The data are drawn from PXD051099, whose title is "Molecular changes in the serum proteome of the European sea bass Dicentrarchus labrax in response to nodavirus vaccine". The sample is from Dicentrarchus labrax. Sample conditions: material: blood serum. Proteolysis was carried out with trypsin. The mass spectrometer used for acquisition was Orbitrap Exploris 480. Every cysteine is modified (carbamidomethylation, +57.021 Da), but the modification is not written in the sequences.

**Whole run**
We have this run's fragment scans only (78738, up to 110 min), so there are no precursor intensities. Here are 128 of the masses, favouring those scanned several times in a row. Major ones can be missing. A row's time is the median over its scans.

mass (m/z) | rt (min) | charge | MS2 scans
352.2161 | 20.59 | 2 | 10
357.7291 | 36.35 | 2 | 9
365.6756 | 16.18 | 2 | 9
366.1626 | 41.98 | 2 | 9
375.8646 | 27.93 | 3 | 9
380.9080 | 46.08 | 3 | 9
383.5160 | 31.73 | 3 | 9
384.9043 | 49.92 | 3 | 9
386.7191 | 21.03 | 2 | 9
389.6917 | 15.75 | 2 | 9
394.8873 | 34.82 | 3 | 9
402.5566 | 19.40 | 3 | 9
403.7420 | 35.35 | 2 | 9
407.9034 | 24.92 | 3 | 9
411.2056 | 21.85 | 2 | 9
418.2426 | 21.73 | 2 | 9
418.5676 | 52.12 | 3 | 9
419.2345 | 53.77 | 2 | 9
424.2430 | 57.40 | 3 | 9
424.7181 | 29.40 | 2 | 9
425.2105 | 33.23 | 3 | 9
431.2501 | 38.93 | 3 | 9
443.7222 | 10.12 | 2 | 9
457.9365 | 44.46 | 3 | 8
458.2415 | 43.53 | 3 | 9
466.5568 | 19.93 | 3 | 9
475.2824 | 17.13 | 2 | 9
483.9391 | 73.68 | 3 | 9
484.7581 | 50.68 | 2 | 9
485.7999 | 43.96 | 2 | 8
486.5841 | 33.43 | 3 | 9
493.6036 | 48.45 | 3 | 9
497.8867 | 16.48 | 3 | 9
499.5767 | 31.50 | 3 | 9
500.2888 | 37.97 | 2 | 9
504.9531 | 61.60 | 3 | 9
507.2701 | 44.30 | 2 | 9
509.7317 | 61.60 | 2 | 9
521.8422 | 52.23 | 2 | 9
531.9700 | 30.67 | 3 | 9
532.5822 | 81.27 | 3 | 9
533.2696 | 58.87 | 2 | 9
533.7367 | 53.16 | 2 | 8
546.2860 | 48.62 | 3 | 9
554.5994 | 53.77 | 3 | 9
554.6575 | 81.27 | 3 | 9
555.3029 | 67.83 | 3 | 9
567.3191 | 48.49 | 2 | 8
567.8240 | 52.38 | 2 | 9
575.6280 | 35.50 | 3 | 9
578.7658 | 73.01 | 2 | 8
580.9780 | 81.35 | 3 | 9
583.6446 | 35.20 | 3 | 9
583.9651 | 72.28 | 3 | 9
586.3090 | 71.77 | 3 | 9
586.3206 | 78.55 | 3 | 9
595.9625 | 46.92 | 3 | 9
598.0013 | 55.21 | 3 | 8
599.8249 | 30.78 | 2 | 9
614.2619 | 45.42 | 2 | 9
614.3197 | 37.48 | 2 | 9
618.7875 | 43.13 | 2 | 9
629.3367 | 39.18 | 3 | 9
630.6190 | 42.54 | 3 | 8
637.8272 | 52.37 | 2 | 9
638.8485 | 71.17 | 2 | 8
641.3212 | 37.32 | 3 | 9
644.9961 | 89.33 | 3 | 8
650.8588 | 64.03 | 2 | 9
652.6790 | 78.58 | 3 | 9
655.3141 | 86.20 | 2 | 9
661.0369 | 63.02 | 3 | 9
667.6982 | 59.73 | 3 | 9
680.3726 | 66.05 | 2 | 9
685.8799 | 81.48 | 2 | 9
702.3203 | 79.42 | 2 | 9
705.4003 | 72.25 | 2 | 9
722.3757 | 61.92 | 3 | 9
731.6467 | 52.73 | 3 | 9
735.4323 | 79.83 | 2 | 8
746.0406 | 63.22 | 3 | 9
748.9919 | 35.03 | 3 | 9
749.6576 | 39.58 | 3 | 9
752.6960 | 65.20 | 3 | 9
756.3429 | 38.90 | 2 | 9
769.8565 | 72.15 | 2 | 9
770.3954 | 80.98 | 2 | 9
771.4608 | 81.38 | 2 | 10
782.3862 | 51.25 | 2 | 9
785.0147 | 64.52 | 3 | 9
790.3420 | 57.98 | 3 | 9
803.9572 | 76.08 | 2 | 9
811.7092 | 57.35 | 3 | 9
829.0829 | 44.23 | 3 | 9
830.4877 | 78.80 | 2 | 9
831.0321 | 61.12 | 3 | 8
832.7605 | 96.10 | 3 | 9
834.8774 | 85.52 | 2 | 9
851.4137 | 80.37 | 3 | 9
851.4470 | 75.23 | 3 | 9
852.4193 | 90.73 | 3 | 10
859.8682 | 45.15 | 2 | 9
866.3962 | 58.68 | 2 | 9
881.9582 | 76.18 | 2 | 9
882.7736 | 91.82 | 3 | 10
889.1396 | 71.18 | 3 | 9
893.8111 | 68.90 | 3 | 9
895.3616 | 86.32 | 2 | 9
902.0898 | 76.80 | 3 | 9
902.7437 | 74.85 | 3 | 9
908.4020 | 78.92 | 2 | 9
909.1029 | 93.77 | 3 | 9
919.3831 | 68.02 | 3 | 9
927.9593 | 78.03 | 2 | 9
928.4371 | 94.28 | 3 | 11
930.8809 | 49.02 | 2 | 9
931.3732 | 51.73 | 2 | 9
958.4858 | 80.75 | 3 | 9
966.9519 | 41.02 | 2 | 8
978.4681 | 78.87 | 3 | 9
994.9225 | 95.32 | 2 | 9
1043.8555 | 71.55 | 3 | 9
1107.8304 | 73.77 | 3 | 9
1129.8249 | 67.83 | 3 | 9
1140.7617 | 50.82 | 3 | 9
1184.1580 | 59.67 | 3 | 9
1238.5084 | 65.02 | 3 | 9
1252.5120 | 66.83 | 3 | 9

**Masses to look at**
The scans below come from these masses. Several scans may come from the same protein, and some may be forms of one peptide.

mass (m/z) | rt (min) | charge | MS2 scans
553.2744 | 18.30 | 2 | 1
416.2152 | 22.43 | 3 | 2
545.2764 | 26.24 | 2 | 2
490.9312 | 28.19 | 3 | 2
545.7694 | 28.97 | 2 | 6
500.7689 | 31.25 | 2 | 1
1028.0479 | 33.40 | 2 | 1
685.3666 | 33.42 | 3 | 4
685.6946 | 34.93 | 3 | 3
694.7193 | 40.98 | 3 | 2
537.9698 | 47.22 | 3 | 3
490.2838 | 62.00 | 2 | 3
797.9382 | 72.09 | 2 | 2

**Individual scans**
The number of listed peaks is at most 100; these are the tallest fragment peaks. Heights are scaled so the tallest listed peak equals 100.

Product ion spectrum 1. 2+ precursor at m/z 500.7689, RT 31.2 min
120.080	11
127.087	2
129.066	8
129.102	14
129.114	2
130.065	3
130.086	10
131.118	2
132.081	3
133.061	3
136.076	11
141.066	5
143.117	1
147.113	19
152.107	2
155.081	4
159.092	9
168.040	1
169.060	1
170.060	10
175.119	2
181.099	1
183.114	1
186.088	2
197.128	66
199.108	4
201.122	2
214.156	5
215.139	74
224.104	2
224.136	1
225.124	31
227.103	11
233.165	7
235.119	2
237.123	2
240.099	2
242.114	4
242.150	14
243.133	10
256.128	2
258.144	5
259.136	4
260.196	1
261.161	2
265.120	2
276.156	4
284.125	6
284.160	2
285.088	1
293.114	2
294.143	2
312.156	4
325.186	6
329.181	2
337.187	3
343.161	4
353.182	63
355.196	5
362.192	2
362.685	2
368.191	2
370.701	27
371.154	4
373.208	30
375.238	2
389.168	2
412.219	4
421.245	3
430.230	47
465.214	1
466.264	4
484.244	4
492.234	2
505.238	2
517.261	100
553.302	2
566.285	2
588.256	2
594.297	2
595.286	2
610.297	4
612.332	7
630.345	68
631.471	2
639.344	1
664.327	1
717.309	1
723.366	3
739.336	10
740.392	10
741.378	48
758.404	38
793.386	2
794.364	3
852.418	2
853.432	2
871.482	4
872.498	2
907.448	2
Annotated peaks: {"517.26": "y5", "215.14": "a2", "630.35": "y6", "353.18": "b3-H2O", "741.38": "y7-NH3", "430.23": "y4", "758.40": "y7", "225.12": "b2-H2O", "373.21": "y3", "370.70": "y7-H2O++", "147.11": "y1", "242.15": "int LQ", "129.10": "y1-H2O", "227.10": "int PE", "740.39": "y7-H2O", "243.13": "b2", "130.09": "y1-NH3", "612.33": "y6-H2O", "284.13": "int GPE", "355.20": "y3-H2O", "214.16": "int LQ-CO", "258.14": "y2-H2O", "199.11": "int PE-CO", "871.48": "y8", "276.16": "y2", "412.22": "y4-H2O", "371.15": "int SGPE", "155.08": "int GP", "259.14": "y5++", "242.11": "int SGP", "466.26": "b4-H2O", "201.12": "int LS", "127.09": "int GP-CO", "329.18": "int QLS", "553.30": "b5-H2O", "224.10": "int SGP-H2O", "183.11": "int LS-H2O"}
Assignment: ELQLSGPEK, probability 99%

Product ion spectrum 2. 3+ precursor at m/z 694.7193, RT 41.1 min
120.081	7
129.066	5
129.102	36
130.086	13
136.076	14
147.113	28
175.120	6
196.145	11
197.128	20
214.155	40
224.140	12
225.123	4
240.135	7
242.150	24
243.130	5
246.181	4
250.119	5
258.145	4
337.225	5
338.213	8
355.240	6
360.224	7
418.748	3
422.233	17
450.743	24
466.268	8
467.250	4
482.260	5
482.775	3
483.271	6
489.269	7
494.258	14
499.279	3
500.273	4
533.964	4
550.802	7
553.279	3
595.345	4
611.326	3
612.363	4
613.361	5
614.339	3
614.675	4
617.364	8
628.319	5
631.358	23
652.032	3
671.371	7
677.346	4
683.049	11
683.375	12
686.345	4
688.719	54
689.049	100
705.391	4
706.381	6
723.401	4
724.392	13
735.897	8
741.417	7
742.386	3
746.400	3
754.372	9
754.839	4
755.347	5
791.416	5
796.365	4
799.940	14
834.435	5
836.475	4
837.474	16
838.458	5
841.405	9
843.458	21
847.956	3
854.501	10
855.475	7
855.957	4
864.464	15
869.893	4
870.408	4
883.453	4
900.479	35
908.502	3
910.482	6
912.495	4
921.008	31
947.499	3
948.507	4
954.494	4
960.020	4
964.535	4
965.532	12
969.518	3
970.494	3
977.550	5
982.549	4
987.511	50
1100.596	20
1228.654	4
Annotated peaks: {"689.05": "p-NH3+++", "688.72": "p-H2O+++", "987.51": "y9", "214.16": "a2", "129.10": "y1-H2O", "900.48": "y8", "921.01": "y16++", "147.11": "y1", "242.15": "b2", "450.74": "y8++", "843.46": "y7", "1100.60": "y10", "422.23": "y7++", "837.47": "b7-NH3", "864.46": "y15++", "494.26": "y9++", "799.94": "y14++", "130.09": "y1-NH3", "724.39": "b6-NH3", "965.53": "b8-NH3", "224.14": "b2-H2O", "854.50": "b7", "338.21": "b3-NH3", "617.36": "y5", "466.27": "b4-H2O", "735.90": "y13++", "550.80": "y10++", "671.37": "y12++", "741.42": "b6", "489.27": "y4", "240.14": "int EK-H2O", "360.22": "y3", "910.48": "b16-NH3++", "483.27": "b8-NH3++", "355.24": "b3", "337.23": "b3-H2O", "977.55": "y17++", "225.12": "b2-NH3", "855.96": "y15-NH3++", "982.55": "b8", "614.68": "y16+++ M+1", "1228.65": "y11", "246.18": "y2", "258.15": "int EK", "912.50": "y16-NH3++", "500.27": "int LEKE", "883.45": "y8-NH3", "964.54": "b8-H2O", "595.35": "b5-NH3", "467.25": "b4-NH3", "723.40": "b6-H2O", "960.02": "b17-NH3++", "746.40": "y6", "652.03": "y17+++", "614.34": "y16+++", "482.78": "b8-H2O++", "970.49": "y9-NH3", "418.75": "b7-H2O++"}
Assignment: QLLEKELQLSGPEKENVK, probability 99%

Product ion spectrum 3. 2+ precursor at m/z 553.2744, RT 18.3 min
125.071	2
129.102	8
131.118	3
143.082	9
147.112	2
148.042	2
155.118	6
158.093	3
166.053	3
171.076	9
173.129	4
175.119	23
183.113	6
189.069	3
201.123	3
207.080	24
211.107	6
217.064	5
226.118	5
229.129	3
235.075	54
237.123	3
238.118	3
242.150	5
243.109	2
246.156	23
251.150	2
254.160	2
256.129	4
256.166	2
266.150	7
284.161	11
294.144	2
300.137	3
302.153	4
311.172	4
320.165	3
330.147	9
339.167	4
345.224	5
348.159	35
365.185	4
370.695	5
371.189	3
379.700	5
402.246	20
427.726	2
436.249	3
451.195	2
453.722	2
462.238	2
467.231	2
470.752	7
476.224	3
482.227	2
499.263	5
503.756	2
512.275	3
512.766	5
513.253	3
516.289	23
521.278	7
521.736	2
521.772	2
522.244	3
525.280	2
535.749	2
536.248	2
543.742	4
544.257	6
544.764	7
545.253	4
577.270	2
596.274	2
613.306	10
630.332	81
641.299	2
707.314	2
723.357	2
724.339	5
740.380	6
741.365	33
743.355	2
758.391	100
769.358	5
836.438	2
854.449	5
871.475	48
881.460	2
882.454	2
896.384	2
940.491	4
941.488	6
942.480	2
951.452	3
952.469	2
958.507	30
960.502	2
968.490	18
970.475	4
Annotated peaks: {"758.39": "y7", "630.33": "y6", "235.08": "b2", "871.48": "y8", "348.16": "b3", "741.37": "y7-NH3", "958.51": "y9", "207.08": "a2", "175.12": "y1", "516.29": "y5", "246.16": "y2", "402.25": "y4", "284.16": "b3-CH4SO", "613.31": "y6-NH3", "171.08": "b2-CH4SO", "330.15": "b3-H2O", "544.76": "p-NH3++", "521.28": "p-CH4SO++", "470.75": "y9-H2O++", "183.11": "int SL-H2O", "941.49": "y9-NH3", "854.45": "y8-NH3", "345.22": "y3", "242.15": "int LQ", "379.70": "y7++", "217.06": "b2-H2O", "499.26": "y5-NH3", "173.13": "int SL-CO", "940.49": "y9-H2O", "320.17": "a3", "201.12": "int SL", "229.13": "y2-NH3", "371.19": "y7-NH3++", "158.09": "y1-NH3", "427.73": "y8-NH3++", "243.11": "int QN"}
Assignment: M[Oxidation]SLQNNGVAR, probability 99%

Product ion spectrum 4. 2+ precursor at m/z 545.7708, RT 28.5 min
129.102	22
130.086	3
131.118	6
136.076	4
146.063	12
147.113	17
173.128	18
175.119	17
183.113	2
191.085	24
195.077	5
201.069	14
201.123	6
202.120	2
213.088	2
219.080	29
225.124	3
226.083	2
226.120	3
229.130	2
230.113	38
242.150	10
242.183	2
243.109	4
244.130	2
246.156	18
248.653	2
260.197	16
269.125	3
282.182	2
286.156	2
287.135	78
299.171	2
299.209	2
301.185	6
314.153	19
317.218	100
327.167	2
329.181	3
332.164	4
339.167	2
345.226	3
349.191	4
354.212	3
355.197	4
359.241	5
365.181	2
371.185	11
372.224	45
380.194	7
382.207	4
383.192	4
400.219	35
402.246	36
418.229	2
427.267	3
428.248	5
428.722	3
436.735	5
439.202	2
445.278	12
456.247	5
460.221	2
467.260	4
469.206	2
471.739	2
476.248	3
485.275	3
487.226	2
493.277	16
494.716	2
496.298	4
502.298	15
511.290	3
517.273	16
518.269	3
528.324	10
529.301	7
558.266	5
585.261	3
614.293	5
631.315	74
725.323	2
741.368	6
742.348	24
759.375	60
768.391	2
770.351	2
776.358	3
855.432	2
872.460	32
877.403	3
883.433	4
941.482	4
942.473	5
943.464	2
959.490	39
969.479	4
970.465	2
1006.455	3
Compared with scan 3, this peptide measures about 15.01 Da lighter. Recurring here: that scan's y1, y2, y3 and y4.
Annotated peaks: {"631.32": "y6", "759.38": "y7", "959.49": "y9", "402.25": "y4", "872.46": "y8", "219.08": "b2", "742.35": "y7-NH3", "191.09": "a2", "314.15": "b3-H2O", "173.13": "int SL-CO", "246.16": "y2", "175.12": "y1", "517.27": "y5", "201.07": "b2-H2O", "242.15": "int LQ", "380.19": "y7++", "201.12": "int SL", "436.74": "y8++", "614.29": "y6-NH3", "942.47": "y9-NH3", "243.11": "int QN", "941.48": "y9-H2O", "332.16": "b3", "329.18": "int SLQ", "345.23": "y3", "460.22": "b4", "229.13": "y2-NH3", "183.11": "int SL-H2O", "471.74": "y9-NH3++", "855.43": "y8-NH3"}
Assignment: MSLQNN[Deamidated]GVAR, probability 99%

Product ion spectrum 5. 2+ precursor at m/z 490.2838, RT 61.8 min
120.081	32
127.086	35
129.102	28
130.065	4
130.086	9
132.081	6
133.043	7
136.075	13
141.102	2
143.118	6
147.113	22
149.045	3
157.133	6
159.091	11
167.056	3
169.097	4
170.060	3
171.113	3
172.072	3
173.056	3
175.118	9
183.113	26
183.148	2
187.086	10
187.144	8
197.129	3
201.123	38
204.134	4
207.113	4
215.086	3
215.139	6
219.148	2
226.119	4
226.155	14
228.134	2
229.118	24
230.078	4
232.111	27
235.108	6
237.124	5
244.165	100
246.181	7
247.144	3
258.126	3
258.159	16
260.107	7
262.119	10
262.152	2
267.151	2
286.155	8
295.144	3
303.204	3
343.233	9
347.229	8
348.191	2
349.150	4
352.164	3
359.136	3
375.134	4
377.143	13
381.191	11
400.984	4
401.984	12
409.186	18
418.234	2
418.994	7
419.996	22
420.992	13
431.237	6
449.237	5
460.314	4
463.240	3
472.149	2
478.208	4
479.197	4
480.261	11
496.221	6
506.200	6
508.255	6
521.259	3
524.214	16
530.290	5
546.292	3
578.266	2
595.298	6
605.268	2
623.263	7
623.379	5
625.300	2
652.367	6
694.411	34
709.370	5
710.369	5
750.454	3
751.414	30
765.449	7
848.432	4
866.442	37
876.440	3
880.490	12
Annotated peaks: {"694.41": "y6", "129.10": "y1-H2O", "147.11": "y1", "258.16": "a2", "136.08": "immonium Y", "880.49": "y7", "159.09": "immonium W", "130.09": "y1-NH3", "347.23": "y3", "286.16": "b2", "246.18": "y2", "623.38": "y5", "460.31": "y4"}
Assignment: VWAYLTVK, probability 99%

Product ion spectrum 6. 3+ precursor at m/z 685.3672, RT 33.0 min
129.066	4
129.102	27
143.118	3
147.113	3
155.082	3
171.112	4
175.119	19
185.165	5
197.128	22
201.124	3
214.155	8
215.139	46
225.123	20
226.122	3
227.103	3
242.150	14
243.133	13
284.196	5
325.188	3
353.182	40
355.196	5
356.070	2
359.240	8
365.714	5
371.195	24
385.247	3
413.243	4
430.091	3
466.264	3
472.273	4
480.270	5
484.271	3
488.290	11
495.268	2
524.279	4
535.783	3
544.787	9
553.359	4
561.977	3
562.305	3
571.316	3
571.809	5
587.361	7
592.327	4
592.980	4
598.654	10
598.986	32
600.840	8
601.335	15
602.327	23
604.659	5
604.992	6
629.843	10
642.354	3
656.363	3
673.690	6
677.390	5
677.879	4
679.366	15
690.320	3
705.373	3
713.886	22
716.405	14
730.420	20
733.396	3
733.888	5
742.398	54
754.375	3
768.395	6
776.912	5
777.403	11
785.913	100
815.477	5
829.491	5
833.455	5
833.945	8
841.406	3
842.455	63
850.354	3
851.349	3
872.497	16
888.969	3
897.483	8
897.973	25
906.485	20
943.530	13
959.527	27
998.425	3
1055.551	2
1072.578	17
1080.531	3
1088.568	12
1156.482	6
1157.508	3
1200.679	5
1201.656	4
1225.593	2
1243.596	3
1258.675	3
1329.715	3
Compared with scan 1, this peptide measures about 1053.56 Da heavier. Shared peaks include scan 1's b2. Shifted by that mass, divided by the ion's charge: scan 1's y1 to 1200.68 (y10 here), y2 to 1329.72 (y11 here), y5++ to 785.91 (y14++ here).
Annotated peaks: {"785.91": "y14++", "842.46": "y15++", "742.40": "y13++", "215.14": "a2", "353.18": "b3-H2O", "897.97": "y16-NH3++", "371.20": "b3", "602.33": "y5", "713.89": "y12++", "906.49": "y16++", "730.42": "y6", "225.12": "b2-H2O", "175.12": "y1", "1072.58": "y9", "679.37": "p-H2O+++", "242.15": "int LQ", "243.13": "b2", "943.53": "y8", "777.40": "y14-NH3++", "488.29": "y4", "214.16": "int LQ-CO", "897.48": "y16-H2O++", "359.24": "y3", "600.84": "y10++", "833.95": "y15-NH3++", "604.99": "y16+++ M+1", "833.46": "y15-H2O++", "733.89": "y13-NH3++", "776.91": "y14-H2O++", "829.49": "y7", "365.71": "y6++", "1200.68": "y10", "355.20": "int PEK", "604.66": "y16+++", "472.27": "y8++", "592.33": "y10-NH3++", "705.37": "y12-NH3++", "561.98": "y15+++", "733.40": "y13-H2O++", "466.26": "b4-H2O", "155.08": "int GP", "227.10": "int PE", "201.12": "int LS", "484.27": "b4", "656.36": "y11-H2O++", "642.35": "y17+++", "571.32": "b5", "1329.72": "y11", "1225.59": "b11", "1055.55": "y9-NH3"}
Assignment: ELQLSGPEKENVKNEALR, probability 99%

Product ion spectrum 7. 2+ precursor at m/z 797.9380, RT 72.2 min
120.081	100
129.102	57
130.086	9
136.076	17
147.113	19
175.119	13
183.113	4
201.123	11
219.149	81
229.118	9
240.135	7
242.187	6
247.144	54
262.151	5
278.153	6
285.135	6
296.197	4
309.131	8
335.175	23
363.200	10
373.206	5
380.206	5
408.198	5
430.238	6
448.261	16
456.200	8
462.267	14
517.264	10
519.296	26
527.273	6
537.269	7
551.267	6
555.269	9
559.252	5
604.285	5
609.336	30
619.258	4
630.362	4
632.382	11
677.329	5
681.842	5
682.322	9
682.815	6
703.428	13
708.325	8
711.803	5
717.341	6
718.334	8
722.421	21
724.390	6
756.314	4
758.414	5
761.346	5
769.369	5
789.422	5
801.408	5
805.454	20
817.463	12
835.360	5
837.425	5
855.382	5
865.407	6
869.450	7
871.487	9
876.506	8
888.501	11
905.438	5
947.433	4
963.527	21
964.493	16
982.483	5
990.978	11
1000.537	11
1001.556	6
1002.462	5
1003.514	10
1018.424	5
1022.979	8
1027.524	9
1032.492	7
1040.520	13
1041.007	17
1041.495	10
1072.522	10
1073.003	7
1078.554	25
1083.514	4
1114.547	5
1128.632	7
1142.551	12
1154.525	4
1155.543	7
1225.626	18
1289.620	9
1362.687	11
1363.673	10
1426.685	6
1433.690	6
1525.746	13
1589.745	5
Compared with scan 1, the neutral mass is about 594.34 Da heavier. Recurring here: that scan's y1, y3, y4, y5, y7 and y8.
Annotated peaks: {"129.10": "y1-H2O", "147.11": "y1", "1000.54": "y9", "517.26": "y5", "130.09": "y1-NH3", "871.49": "y8", "1128.63": "y10", "724.39": "b6", "430.24": "y4", "789.42": "p-NH3++", "373.21": "y3", "758.41": "y7", "630.36": "y6"}
Assignment: [Gln->pyro-Glu]-QLLEKELQLSGPEK, probability 90%
Looks chimeric with: VFVGNHFYHFDSAM[Oxidation]LFVTSR, charge 3, m/z 797.38; its peaks: y1 175.12, b2 247.14, y2 262.15, y3 363.20, y4 462.27, y5 609.34, y6 722.42, b7 801.41, y9 1027.52, y10 1142.55, y11 1289.62, y12 1426.69, y13 1589.75

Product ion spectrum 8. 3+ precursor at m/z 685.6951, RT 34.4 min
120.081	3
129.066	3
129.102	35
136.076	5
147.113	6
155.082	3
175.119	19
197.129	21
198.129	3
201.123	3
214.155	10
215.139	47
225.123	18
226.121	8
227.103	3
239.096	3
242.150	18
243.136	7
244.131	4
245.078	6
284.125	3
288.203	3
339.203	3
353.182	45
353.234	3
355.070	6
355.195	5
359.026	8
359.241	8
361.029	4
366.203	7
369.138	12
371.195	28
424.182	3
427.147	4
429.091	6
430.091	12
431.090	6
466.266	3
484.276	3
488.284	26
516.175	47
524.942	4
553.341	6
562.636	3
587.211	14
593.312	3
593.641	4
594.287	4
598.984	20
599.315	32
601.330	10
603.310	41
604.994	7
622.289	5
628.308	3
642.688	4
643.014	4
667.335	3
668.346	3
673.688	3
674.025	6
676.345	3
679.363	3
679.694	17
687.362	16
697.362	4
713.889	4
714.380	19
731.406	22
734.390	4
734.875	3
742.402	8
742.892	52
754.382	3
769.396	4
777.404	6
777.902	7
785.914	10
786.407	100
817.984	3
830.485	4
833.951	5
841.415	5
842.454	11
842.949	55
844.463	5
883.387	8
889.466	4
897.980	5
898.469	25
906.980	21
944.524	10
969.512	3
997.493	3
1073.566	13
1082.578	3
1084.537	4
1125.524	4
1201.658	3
Against scan 6, the neutral mass is about 0.98 Da heavier. Shared peaks include that scan's b2, b3, b4, y1, y3 and y4. Moved by the same mass, divided by the ion's charge: that scan's y5 to 603.31, y6 to 731.41, y6++ to 366.20, y7 to 830.49, y8 to 944.52.
Annotated peaks: {"786.41": "y14++", "842.95": "y15++", "742.89": "y13++", "215.14": "a2", "353.18": "b3-H2O", "603.31": "y5", "371.20": "b3", "488.28": "y4", "898.47": "y16-NH3++", "731.41": "y6", "906.98": "y16++", "175.12": "y1", "714.38": "y12++", "242.15": "int LQ", "225.12": "b2-H2O", "679.69": "p-H2O+++", "1073.57": "y9", "214.16": "int LQ-CO", "601.33": "y10++", "944.52": "y8", "359.24": "y3", "366.20": "y6++", "777.90": "y14-NH3++", "243.14": "b2", "245.08": "int N[Deamidated]E", "777.40": "y14-H2O++", "897.98": "y16-H2O++", "833.95": "y15-H2O++", "355.20": "int PEK", "830.49": "y7", "244.13": "int KN[Deamidated]", "284.13": "int GPE", "1201.66": "y10", "466.27": "b4-H2O", "288.20": "y2", "201.12": "int LS", "227.10": "int PE", "484.28": "b4", "155.08": "int GP"}
Assignment: ELQLSGPEKENVKN[Deamidated]EALR, probability 99%

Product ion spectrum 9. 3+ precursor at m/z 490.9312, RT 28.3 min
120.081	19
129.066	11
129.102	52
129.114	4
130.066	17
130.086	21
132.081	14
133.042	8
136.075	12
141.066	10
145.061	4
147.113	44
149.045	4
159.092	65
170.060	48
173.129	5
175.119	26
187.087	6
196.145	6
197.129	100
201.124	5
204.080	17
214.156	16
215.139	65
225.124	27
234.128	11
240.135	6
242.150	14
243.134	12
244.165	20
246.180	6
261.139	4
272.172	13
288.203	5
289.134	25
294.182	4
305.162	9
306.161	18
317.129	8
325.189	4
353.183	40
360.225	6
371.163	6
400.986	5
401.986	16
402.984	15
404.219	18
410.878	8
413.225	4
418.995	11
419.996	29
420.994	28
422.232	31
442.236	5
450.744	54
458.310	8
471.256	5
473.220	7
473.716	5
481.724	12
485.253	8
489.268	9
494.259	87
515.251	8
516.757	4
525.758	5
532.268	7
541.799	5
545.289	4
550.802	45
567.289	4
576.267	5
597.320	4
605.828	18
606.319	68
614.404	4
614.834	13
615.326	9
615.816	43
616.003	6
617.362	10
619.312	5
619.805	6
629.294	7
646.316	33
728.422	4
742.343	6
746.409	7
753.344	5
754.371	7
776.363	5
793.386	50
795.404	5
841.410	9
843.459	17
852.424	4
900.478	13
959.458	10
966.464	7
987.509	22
Compared with scan 1, this peptide measures about 470.25 Da heavier. The peaks in common include that scan's b2 and y1. Moved by the same mass, divided by the ion's charge: scan 1's y2 to 746.41 (y6 here), y3 to 843.46 (y7 here), y4 to 900.48 (y8 here), y5 to 987.51 (y9 here), y5++ to 494.26 (y9++ here).
Annotated peaks: {"494.26": "y9++", "606.32": "y11-NH3++", "215.14": "a2", "450.74": "y8++", "129.10": "y1-H2O", "550.80": "y10++", "147.11": "y1", "353.18": "b3-H2O", "422.23": "y7++", "225.12": "b2-H2O", "987.51": "y9", "130.09": "y1-NH3", "605.83": "y11-H2O++", "843.46": "y7", "900.48": "y8", "614.83": "y11++", "243.13": "b2", "617.36": "y5", "489.27": "y4", "485.25": "p-NH3+++", "746.41": "y6", "246.18": "y2", "360.23": "y3", "541.80": "y10-H2O++", "471.26": "y4-H2O", "413.23": "y7-H2O++"}
Assignment: ELQLSGPEKENVK, probability 99%

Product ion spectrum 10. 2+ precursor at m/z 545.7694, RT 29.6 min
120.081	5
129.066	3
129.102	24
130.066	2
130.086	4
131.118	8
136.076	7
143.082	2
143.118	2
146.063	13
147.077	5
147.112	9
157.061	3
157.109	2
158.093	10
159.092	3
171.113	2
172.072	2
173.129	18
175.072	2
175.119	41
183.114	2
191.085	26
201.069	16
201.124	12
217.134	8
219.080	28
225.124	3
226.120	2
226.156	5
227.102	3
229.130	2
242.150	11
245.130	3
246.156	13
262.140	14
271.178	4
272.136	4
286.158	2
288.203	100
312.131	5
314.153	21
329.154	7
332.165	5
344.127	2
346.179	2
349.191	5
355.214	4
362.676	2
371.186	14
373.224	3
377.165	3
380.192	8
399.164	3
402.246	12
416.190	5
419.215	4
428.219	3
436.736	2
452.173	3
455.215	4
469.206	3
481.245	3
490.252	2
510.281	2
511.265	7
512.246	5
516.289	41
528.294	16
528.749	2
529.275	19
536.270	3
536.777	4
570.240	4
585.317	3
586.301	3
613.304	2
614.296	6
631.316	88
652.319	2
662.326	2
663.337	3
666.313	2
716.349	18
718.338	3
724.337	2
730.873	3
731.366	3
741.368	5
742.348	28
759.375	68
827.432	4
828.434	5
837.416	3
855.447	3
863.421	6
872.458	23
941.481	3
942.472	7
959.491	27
The same precursor as scan 4. A modification may sit on another residue here, which would move the fragments between the two sites. Recurring here: scan 4's y2, y4, y6, y7, y7++, y8, y8++ and y9.
Annotated peaks: {"631.32": "y6", "759.38": "y7", "175.12": "y1", "516.29": "y5", "742.35": "y7-NH3", "219.08": "b2", "959.49": "y9", "191.09": "a2", "872.46": "y8", "314.15": "b3-H2O", "173.13": "int SL-CO", "201.07": "b2-H2O", "246.16": "y2", "201.12": "int SL", "402.25": "y4", "242.15": "int LQ", "158.09": "y1-NH3", "380.19": "y7++", "942.47": "y9-NH3", "332.17": "b3", "941.48": "y9-H2O", "428.22": "y8-NH3++", "229.13": "y2-NH3", "157.11": "y1-H2O", "436.74": "y8++", "183.11": "int SL-H2O", "171.11": "int VA", "172.07": "int NG", "143.12": "int VA-CO"}
Assignment: MSLQN[Deamidated]NGVAR, probability 95%

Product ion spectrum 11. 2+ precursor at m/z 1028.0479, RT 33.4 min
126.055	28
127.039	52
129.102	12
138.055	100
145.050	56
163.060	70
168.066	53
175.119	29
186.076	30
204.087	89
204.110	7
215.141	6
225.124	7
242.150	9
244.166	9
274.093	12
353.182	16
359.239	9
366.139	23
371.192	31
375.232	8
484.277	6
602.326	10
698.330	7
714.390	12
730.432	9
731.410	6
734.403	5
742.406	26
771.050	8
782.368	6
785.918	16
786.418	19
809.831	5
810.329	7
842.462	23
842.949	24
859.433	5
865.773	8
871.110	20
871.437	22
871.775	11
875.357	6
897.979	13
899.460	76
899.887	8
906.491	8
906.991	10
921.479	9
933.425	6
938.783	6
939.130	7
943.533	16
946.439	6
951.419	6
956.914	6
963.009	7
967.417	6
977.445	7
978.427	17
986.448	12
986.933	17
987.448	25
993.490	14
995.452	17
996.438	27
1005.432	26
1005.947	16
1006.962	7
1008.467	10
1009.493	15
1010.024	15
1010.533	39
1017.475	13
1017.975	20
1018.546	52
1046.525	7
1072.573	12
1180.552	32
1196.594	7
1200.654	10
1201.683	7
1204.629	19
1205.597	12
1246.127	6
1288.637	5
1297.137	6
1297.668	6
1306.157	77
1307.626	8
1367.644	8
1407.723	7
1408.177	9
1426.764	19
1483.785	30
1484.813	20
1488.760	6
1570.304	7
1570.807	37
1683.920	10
Annotated peaks: {"1018.55": "p-H2O++", "1570.81": "y14", "371.19": "b3", "1483.79": "y13", "175.12": "y1", "742.41": "y13++", "842.46": "y15++", "786.42": "y14++ M+1", "1426.76": "y12", "353.18": "b3-H2O", "943.53": "y8", "785.92": "y14++", "897.98": "y16-NH3++", "1072.57": "y9", "1683.92": "y15", "906.99": "y16++ M+1", "1200.65": "y10", "602.33": "y5", "730.43": "y6", "359.24": "y3", "906.49": "y16++", "1307.63": "b12-NH3", "225.12": "b2-H2O", "963.01": "y17++", "215.14": "a2", "484.28": "b4"}
Assignment: ELQLSGPEKENVKNEALR with an M+1 precursor, probability 99%

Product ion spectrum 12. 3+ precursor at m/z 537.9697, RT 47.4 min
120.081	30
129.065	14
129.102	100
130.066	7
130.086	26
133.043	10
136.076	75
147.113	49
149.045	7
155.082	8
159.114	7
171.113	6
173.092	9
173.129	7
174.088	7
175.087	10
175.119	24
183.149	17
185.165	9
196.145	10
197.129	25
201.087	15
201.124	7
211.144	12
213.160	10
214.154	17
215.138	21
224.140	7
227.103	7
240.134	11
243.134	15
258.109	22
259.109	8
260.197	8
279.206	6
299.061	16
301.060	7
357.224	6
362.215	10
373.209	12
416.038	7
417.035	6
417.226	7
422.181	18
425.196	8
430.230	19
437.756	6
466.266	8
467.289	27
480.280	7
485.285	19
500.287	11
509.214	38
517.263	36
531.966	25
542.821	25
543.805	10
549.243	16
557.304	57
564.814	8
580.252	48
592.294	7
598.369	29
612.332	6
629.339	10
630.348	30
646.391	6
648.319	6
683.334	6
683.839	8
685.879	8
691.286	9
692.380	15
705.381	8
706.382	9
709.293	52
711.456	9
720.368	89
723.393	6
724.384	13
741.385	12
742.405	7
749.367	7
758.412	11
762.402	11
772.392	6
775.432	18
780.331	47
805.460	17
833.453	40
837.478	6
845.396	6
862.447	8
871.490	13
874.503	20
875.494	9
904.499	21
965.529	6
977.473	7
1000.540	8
Against scan 7, the neutral mass is about 17.03 Da heavier. Recurring here: that scan's y1, y3, y4, y5, y6, y7, y8 and y9.
Annotated peaks: {"129.10": "y1-H2O", "147.11": "y1", "517.26": "y5", "630.35": "y6", "130.09": "y1-NH3", "531.97": "p-H2O+++", "430.23": "y4", "214.15": "a2", "724.38": "b6-NH3", "871.49": "y8", "741.39": "y7-NH3", "373.21": "y3", "758.41": "y7", "629.34": "y11++", "1000.54": "y9", "466.27": "b4-H2O", "564.81": "y10++", "685.88": "y12++", "224.14": "b2-H2O", "837.48": "b7-NH3", "612.33": "y6-H2O", "965.53": "b8-NH3"}
Assignment: QLLEKELQLSGPEK, probability 99%
Looks chimeric with: RALSEYLAEASSCR, charge 3, m/z 538.26; its peaks: y1 175.12, y3 422.18, y4 509.21, b5 557.30, y5 580.25, y6 709.29, b6 720.37, y7 780.33, b7 833.45

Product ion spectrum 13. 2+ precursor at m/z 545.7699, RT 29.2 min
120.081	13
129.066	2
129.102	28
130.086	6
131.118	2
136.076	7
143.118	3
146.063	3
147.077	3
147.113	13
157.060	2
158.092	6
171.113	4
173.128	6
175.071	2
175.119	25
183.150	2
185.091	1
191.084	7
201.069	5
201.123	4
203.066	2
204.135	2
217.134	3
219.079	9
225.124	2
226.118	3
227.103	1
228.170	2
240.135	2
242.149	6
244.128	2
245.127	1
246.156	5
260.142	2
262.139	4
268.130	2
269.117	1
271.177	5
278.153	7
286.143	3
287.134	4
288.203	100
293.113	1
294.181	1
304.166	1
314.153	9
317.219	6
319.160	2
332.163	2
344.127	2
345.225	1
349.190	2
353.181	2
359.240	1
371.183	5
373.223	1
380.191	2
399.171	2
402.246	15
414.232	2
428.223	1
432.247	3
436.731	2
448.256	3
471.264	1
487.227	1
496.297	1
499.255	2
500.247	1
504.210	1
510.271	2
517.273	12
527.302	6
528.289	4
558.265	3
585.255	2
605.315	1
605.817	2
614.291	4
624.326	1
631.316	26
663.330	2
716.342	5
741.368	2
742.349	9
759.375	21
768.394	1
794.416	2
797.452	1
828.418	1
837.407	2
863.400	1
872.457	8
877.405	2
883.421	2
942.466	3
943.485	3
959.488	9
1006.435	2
Same precursor as scan 10 and at about the same time. A modification may sit on another residue here, which would move the fragments between the two sites. Shared peaks include that scan's y2, y4, y6, y7, y7++, y8, y8++ and y9.
Annotated peaks: {"631.32": "y6", "175.12": "y1", "759.38": "y7", "402.25": "y4", "517.27": "y5", "314.15": "b3-H2O", "959.49": "y9", "219.08": "b2", "742.35": "y7-NH3", "872.46": "y8", "191.08": "a2", "158.09": "y1-NH3", "201.07": "b2-H2O", "246.16": "y2", "614.29": "y6-NH3", "942.47": "y9-NH3", "380.19": "y7++", "436.73": "y8++", "332.16": "b3", "345.23": "y3", "428.22": "y8-NH3++", "500.25": "y5-NH3", "304.17": "a3"}
Assignment: MSLQNN[Deamidated]GVAR, probability 99%

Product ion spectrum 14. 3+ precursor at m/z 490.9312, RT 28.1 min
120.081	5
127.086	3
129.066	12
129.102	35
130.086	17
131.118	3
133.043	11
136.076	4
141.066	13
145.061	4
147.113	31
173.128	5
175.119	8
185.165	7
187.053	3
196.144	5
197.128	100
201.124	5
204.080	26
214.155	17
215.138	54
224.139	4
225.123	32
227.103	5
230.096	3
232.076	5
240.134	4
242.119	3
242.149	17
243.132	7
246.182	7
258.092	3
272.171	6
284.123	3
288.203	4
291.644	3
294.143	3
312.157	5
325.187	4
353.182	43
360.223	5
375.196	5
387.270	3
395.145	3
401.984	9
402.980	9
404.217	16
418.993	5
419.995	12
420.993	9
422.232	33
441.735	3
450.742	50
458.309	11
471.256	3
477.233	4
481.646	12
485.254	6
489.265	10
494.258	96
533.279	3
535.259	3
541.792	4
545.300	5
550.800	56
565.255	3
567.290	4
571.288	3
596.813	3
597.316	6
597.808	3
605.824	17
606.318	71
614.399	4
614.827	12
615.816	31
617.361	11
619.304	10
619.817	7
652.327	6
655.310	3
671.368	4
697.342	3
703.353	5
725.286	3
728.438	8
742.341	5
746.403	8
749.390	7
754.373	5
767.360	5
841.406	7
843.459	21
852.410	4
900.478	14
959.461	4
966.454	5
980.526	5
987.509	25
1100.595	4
The same precursor as scan 9 and at about the same time. Recurring here: scan 9's y7, y7++, y8, y8++, y9, y9++, y10++ and y11++.
Annotated peaks: {"494.26": "y9++", "606.32": "y11-NH3++", "550.80": "y10++", "215.14": "a2", "450.74": "y8++", "353.18": "b3-H2O", "129.10": "y1-H2O", "422.23": "y7++", "225.12": "b2-H2O", "147.11": "y1", "987.51": "y9", "843.46": "y7", "214.16": "int LQ-CO", "242.15": "int LQ", "605.82": "y11-H2O++", "130.09": "y1-NH3", "900.48": "y8", "614.83": "y11++", "617.36": "y5", "489.27": "y4", "746.40": "y6", "243.13": "b2", "246.18": "y2", "485.25": "p-NH3+++", "173.13": "int LS-CO", "360.22": "y3", "227.10": "int PE", "201.12": "int LS", "541.79": "y10-H2O++", "145.06": "int SG", "1100.60": "y10", "671.37": "y12++", "284.12": "int GPE", "471.26": "y4-H2O", "441.74": "y8-H2O++"}
Assignment: ELQLSGPEKENVK, probability 99%

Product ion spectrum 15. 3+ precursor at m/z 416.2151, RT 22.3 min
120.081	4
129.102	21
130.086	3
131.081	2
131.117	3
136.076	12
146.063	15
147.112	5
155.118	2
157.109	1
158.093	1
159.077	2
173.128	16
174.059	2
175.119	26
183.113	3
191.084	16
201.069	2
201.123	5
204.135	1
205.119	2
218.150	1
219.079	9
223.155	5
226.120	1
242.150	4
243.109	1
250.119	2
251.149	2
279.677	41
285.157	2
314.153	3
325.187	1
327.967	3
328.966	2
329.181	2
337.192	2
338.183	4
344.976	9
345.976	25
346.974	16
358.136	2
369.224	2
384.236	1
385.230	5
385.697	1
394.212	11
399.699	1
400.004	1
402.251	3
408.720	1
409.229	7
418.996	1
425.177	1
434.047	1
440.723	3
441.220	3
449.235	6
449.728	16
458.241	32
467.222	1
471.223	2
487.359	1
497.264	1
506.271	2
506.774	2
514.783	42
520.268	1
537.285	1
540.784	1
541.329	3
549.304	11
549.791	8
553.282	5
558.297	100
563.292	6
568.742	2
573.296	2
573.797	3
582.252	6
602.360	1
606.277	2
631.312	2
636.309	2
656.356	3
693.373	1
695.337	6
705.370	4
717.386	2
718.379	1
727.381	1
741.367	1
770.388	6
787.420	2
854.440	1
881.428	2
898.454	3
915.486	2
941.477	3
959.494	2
Compared with scan 4, this peptide measures about 156.10 Da heavier. The peaks in common include scan 4's b2 and y1. Shifted by that mass, divided by the ion's charge: scan 4's y2 to 402.25 (y3 here), y6 to 787.42 (y7 here), y7 to 915.49 (y8 here), y7++ to 458.24 (y8++ here), y8++ to 514.78 (y9++ here).
Annotated peaks: {"558.30": "y10++", "514.78": "y9++", "279.68": "y5++", "458.24": "y8++", "175.12": "y1", "173.13": "int SL-CO", "449.73": "y8-NH3++", "191.08": "a2", "394.21": "y7++", "219.08": "b2", "549.79": "y10-NH3++", "770.39": "y7-NH3", "385.23": "y3-NH3", "201.12": "int SL", "242.15": "int LQ", "898.45": "y8-NH3", "314.15": "b3-H2O", "183.11": "int SL-H2O", "402.25": "y3", "656.36": "y6-NH3", "787.42": "y7", "201.07": "b2-H2O", "358.14": "int QNN[Deamidated]", "506.77": "y9-NH3++ M+1", "337.19": "y6++", "915.49": "y8", "471.22": "int LQNN[Deamidated]", "506.27": "y9-NH3++", "329.18": "int SLQ", "157.11": "y1-H2O", "243.11": "int QN", "385.70": "y7-NH3++", "384.24": "int GVAR", "158.09": "y1-NH3"}
Assignment: MSLQNN[Deamidated]GVARR, probability 99%

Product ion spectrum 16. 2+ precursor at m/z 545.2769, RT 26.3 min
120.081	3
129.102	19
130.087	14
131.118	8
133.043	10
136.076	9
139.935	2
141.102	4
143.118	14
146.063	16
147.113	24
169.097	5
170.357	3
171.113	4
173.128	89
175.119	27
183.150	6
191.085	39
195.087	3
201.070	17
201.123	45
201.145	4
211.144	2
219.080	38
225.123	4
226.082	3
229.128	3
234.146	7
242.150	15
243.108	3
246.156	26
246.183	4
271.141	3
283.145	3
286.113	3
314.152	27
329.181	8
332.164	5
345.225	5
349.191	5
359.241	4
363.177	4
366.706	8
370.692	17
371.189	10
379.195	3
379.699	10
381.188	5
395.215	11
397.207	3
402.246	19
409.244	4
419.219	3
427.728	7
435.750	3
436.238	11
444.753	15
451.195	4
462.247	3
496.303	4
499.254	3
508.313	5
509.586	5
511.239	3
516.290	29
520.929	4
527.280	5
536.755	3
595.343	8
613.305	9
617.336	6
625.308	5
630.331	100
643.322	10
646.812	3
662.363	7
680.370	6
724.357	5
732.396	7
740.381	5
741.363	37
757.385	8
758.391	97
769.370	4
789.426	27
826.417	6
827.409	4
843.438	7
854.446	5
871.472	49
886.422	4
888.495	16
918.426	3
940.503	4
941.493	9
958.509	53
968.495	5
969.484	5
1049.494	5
Compared with scan 10, this peptide measures about 0.99 Da lighter. The peaks in common include scan 10's b2, b3, y1, y2, y4 and y5. Moved by the same mass, divided by the ion's charge: scan 10's y6 to 630.33, y7 to 758.39, y7++ to 379.70, y8 to 871.47, y8++ to 436.24.
Annotated peaks: {"630.33": "y6", "758.39": "y7", "173.13": "int SL-CO", "958.51": "y9", "871.47": "y8", "201.12": "int SL", "191.09": "a2", "219.08": "b2", "741.36": "y7-NH3", "516.29": "y5", "175.12": "y1", "314.15": "b3-H2O", "246.16": "y2", "402.25": "y4", "201.07": "b2-H2O", "242.15": "int LQ", "143.12": "int VA-CO", "436.24": "y8++", "379.70": "y7++", "371.19": "y7-NH3++", "613.31": "y6-NH3", "329.18": "int SLQ", "427.73": "y8-NH3++", "332.16": "b3", "345.23": "y3", "854.45": "y8-NH3", "171.11": "int VA", "940.50": "y9-H2O", "229.13": "y2-NH3", "286.11": "int NNG", "243.11": "int QN", "271.14": "int NGV"}
Assignment: MSLQNNGVAR, probability 99%

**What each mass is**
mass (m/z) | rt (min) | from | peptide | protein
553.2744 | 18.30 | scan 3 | M[Oxidation]SLQNNGVAR | Inter-alpha-trypsin inhibitor heavy chain 3b, tandem duplicate 1 (A0A8P4KPX1)
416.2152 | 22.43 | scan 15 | MSLQNN[Deamidated]GVARR | Inter-alpha-trypsin inhibitor heavy chain 3b, tandem duplicate 1 (A0A8P4KPX1)
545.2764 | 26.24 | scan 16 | MSLQNNGVAR | Inter-alpha-trypsin inhibitor heavy chain 3b, tandem duplicate 1 (A0A8P4KPX1)
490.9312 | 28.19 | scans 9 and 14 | ELQLSGPEKENVK | Inter-alpha-trypsin inhibitor heavy chain 3b, tandem duplicate 1 (A0A8P4KPX1)
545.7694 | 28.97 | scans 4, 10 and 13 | MSLQNN[Deamidated]GVAR | Inter-alpha-trypsin inhibitor heavy chain 3b, tandem duplicate 1 (A0A8P4KPX1)
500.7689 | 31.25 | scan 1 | ELQLSGPEK | Inter-alpha-trypsin inhibitor heavy chain 3b, tandem duplicate 1 (A0A8P4KPX1)
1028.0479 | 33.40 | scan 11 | ELQLSGPEKENVKNEALR with an M+1 precursor | Inter-alpha-trypsin inhibitor heavy chain 3b, tandem duplicate 1 (A0A8P4KPX1)
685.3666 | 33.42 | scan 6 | ELQLSGPEKENVKNEALR | Inter-alpha-trypsin inhibitor heavy chain 3b, tandem duplicate 1 (A0A8P4KPX1)
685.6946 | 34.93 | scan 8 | ELQLSGPEKENVKN[Deamidated]EALR | Inter-alpha-trypsin inhibitor heavy chain 3b, tandem duplicate 1 (A0A8P4KPX1)
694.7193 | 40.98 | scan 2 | QLLEKELQLSGPEKENVK | Inter-alpha-trypsin inhibitor heavy chain 3b, tandem duplicate 1 (A0A8P4KPX1)
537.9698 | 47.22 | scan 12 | QLLEKELQLSGPEK | Inter-alpha-trypsin inhibitor heavy chain 3b, tandem duplicate 1 (A0A8P4KPX1)
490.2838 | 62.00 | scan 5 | VWAYLTVK | Inter-alpha-trypsin inhibitor heavy chain 3b, tandem duplicate 1 (A0A8P4KPX1)
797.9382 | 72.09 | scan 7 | [Gln->pyro-Glu]-QLLEKELQLSGPEK | Inter-alpha-trypsin inhibitor heavy chain 3b, tandem duplicate 1 (A0A8P4KPX1)

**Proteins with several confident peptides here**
- Scans 1, 2, 3, 4, 5, 6, 7, 8, 9, 10, 11, 12, 13, 14, 15 and 16: 8 peptides of Inter-alpha-trypsin inhibitor heavy chain 3b, tandem duplicate 1 (LOC127372346, A0A8P4KPX1). These scans cover residues 418-428 and 528-558 of its 919 residues.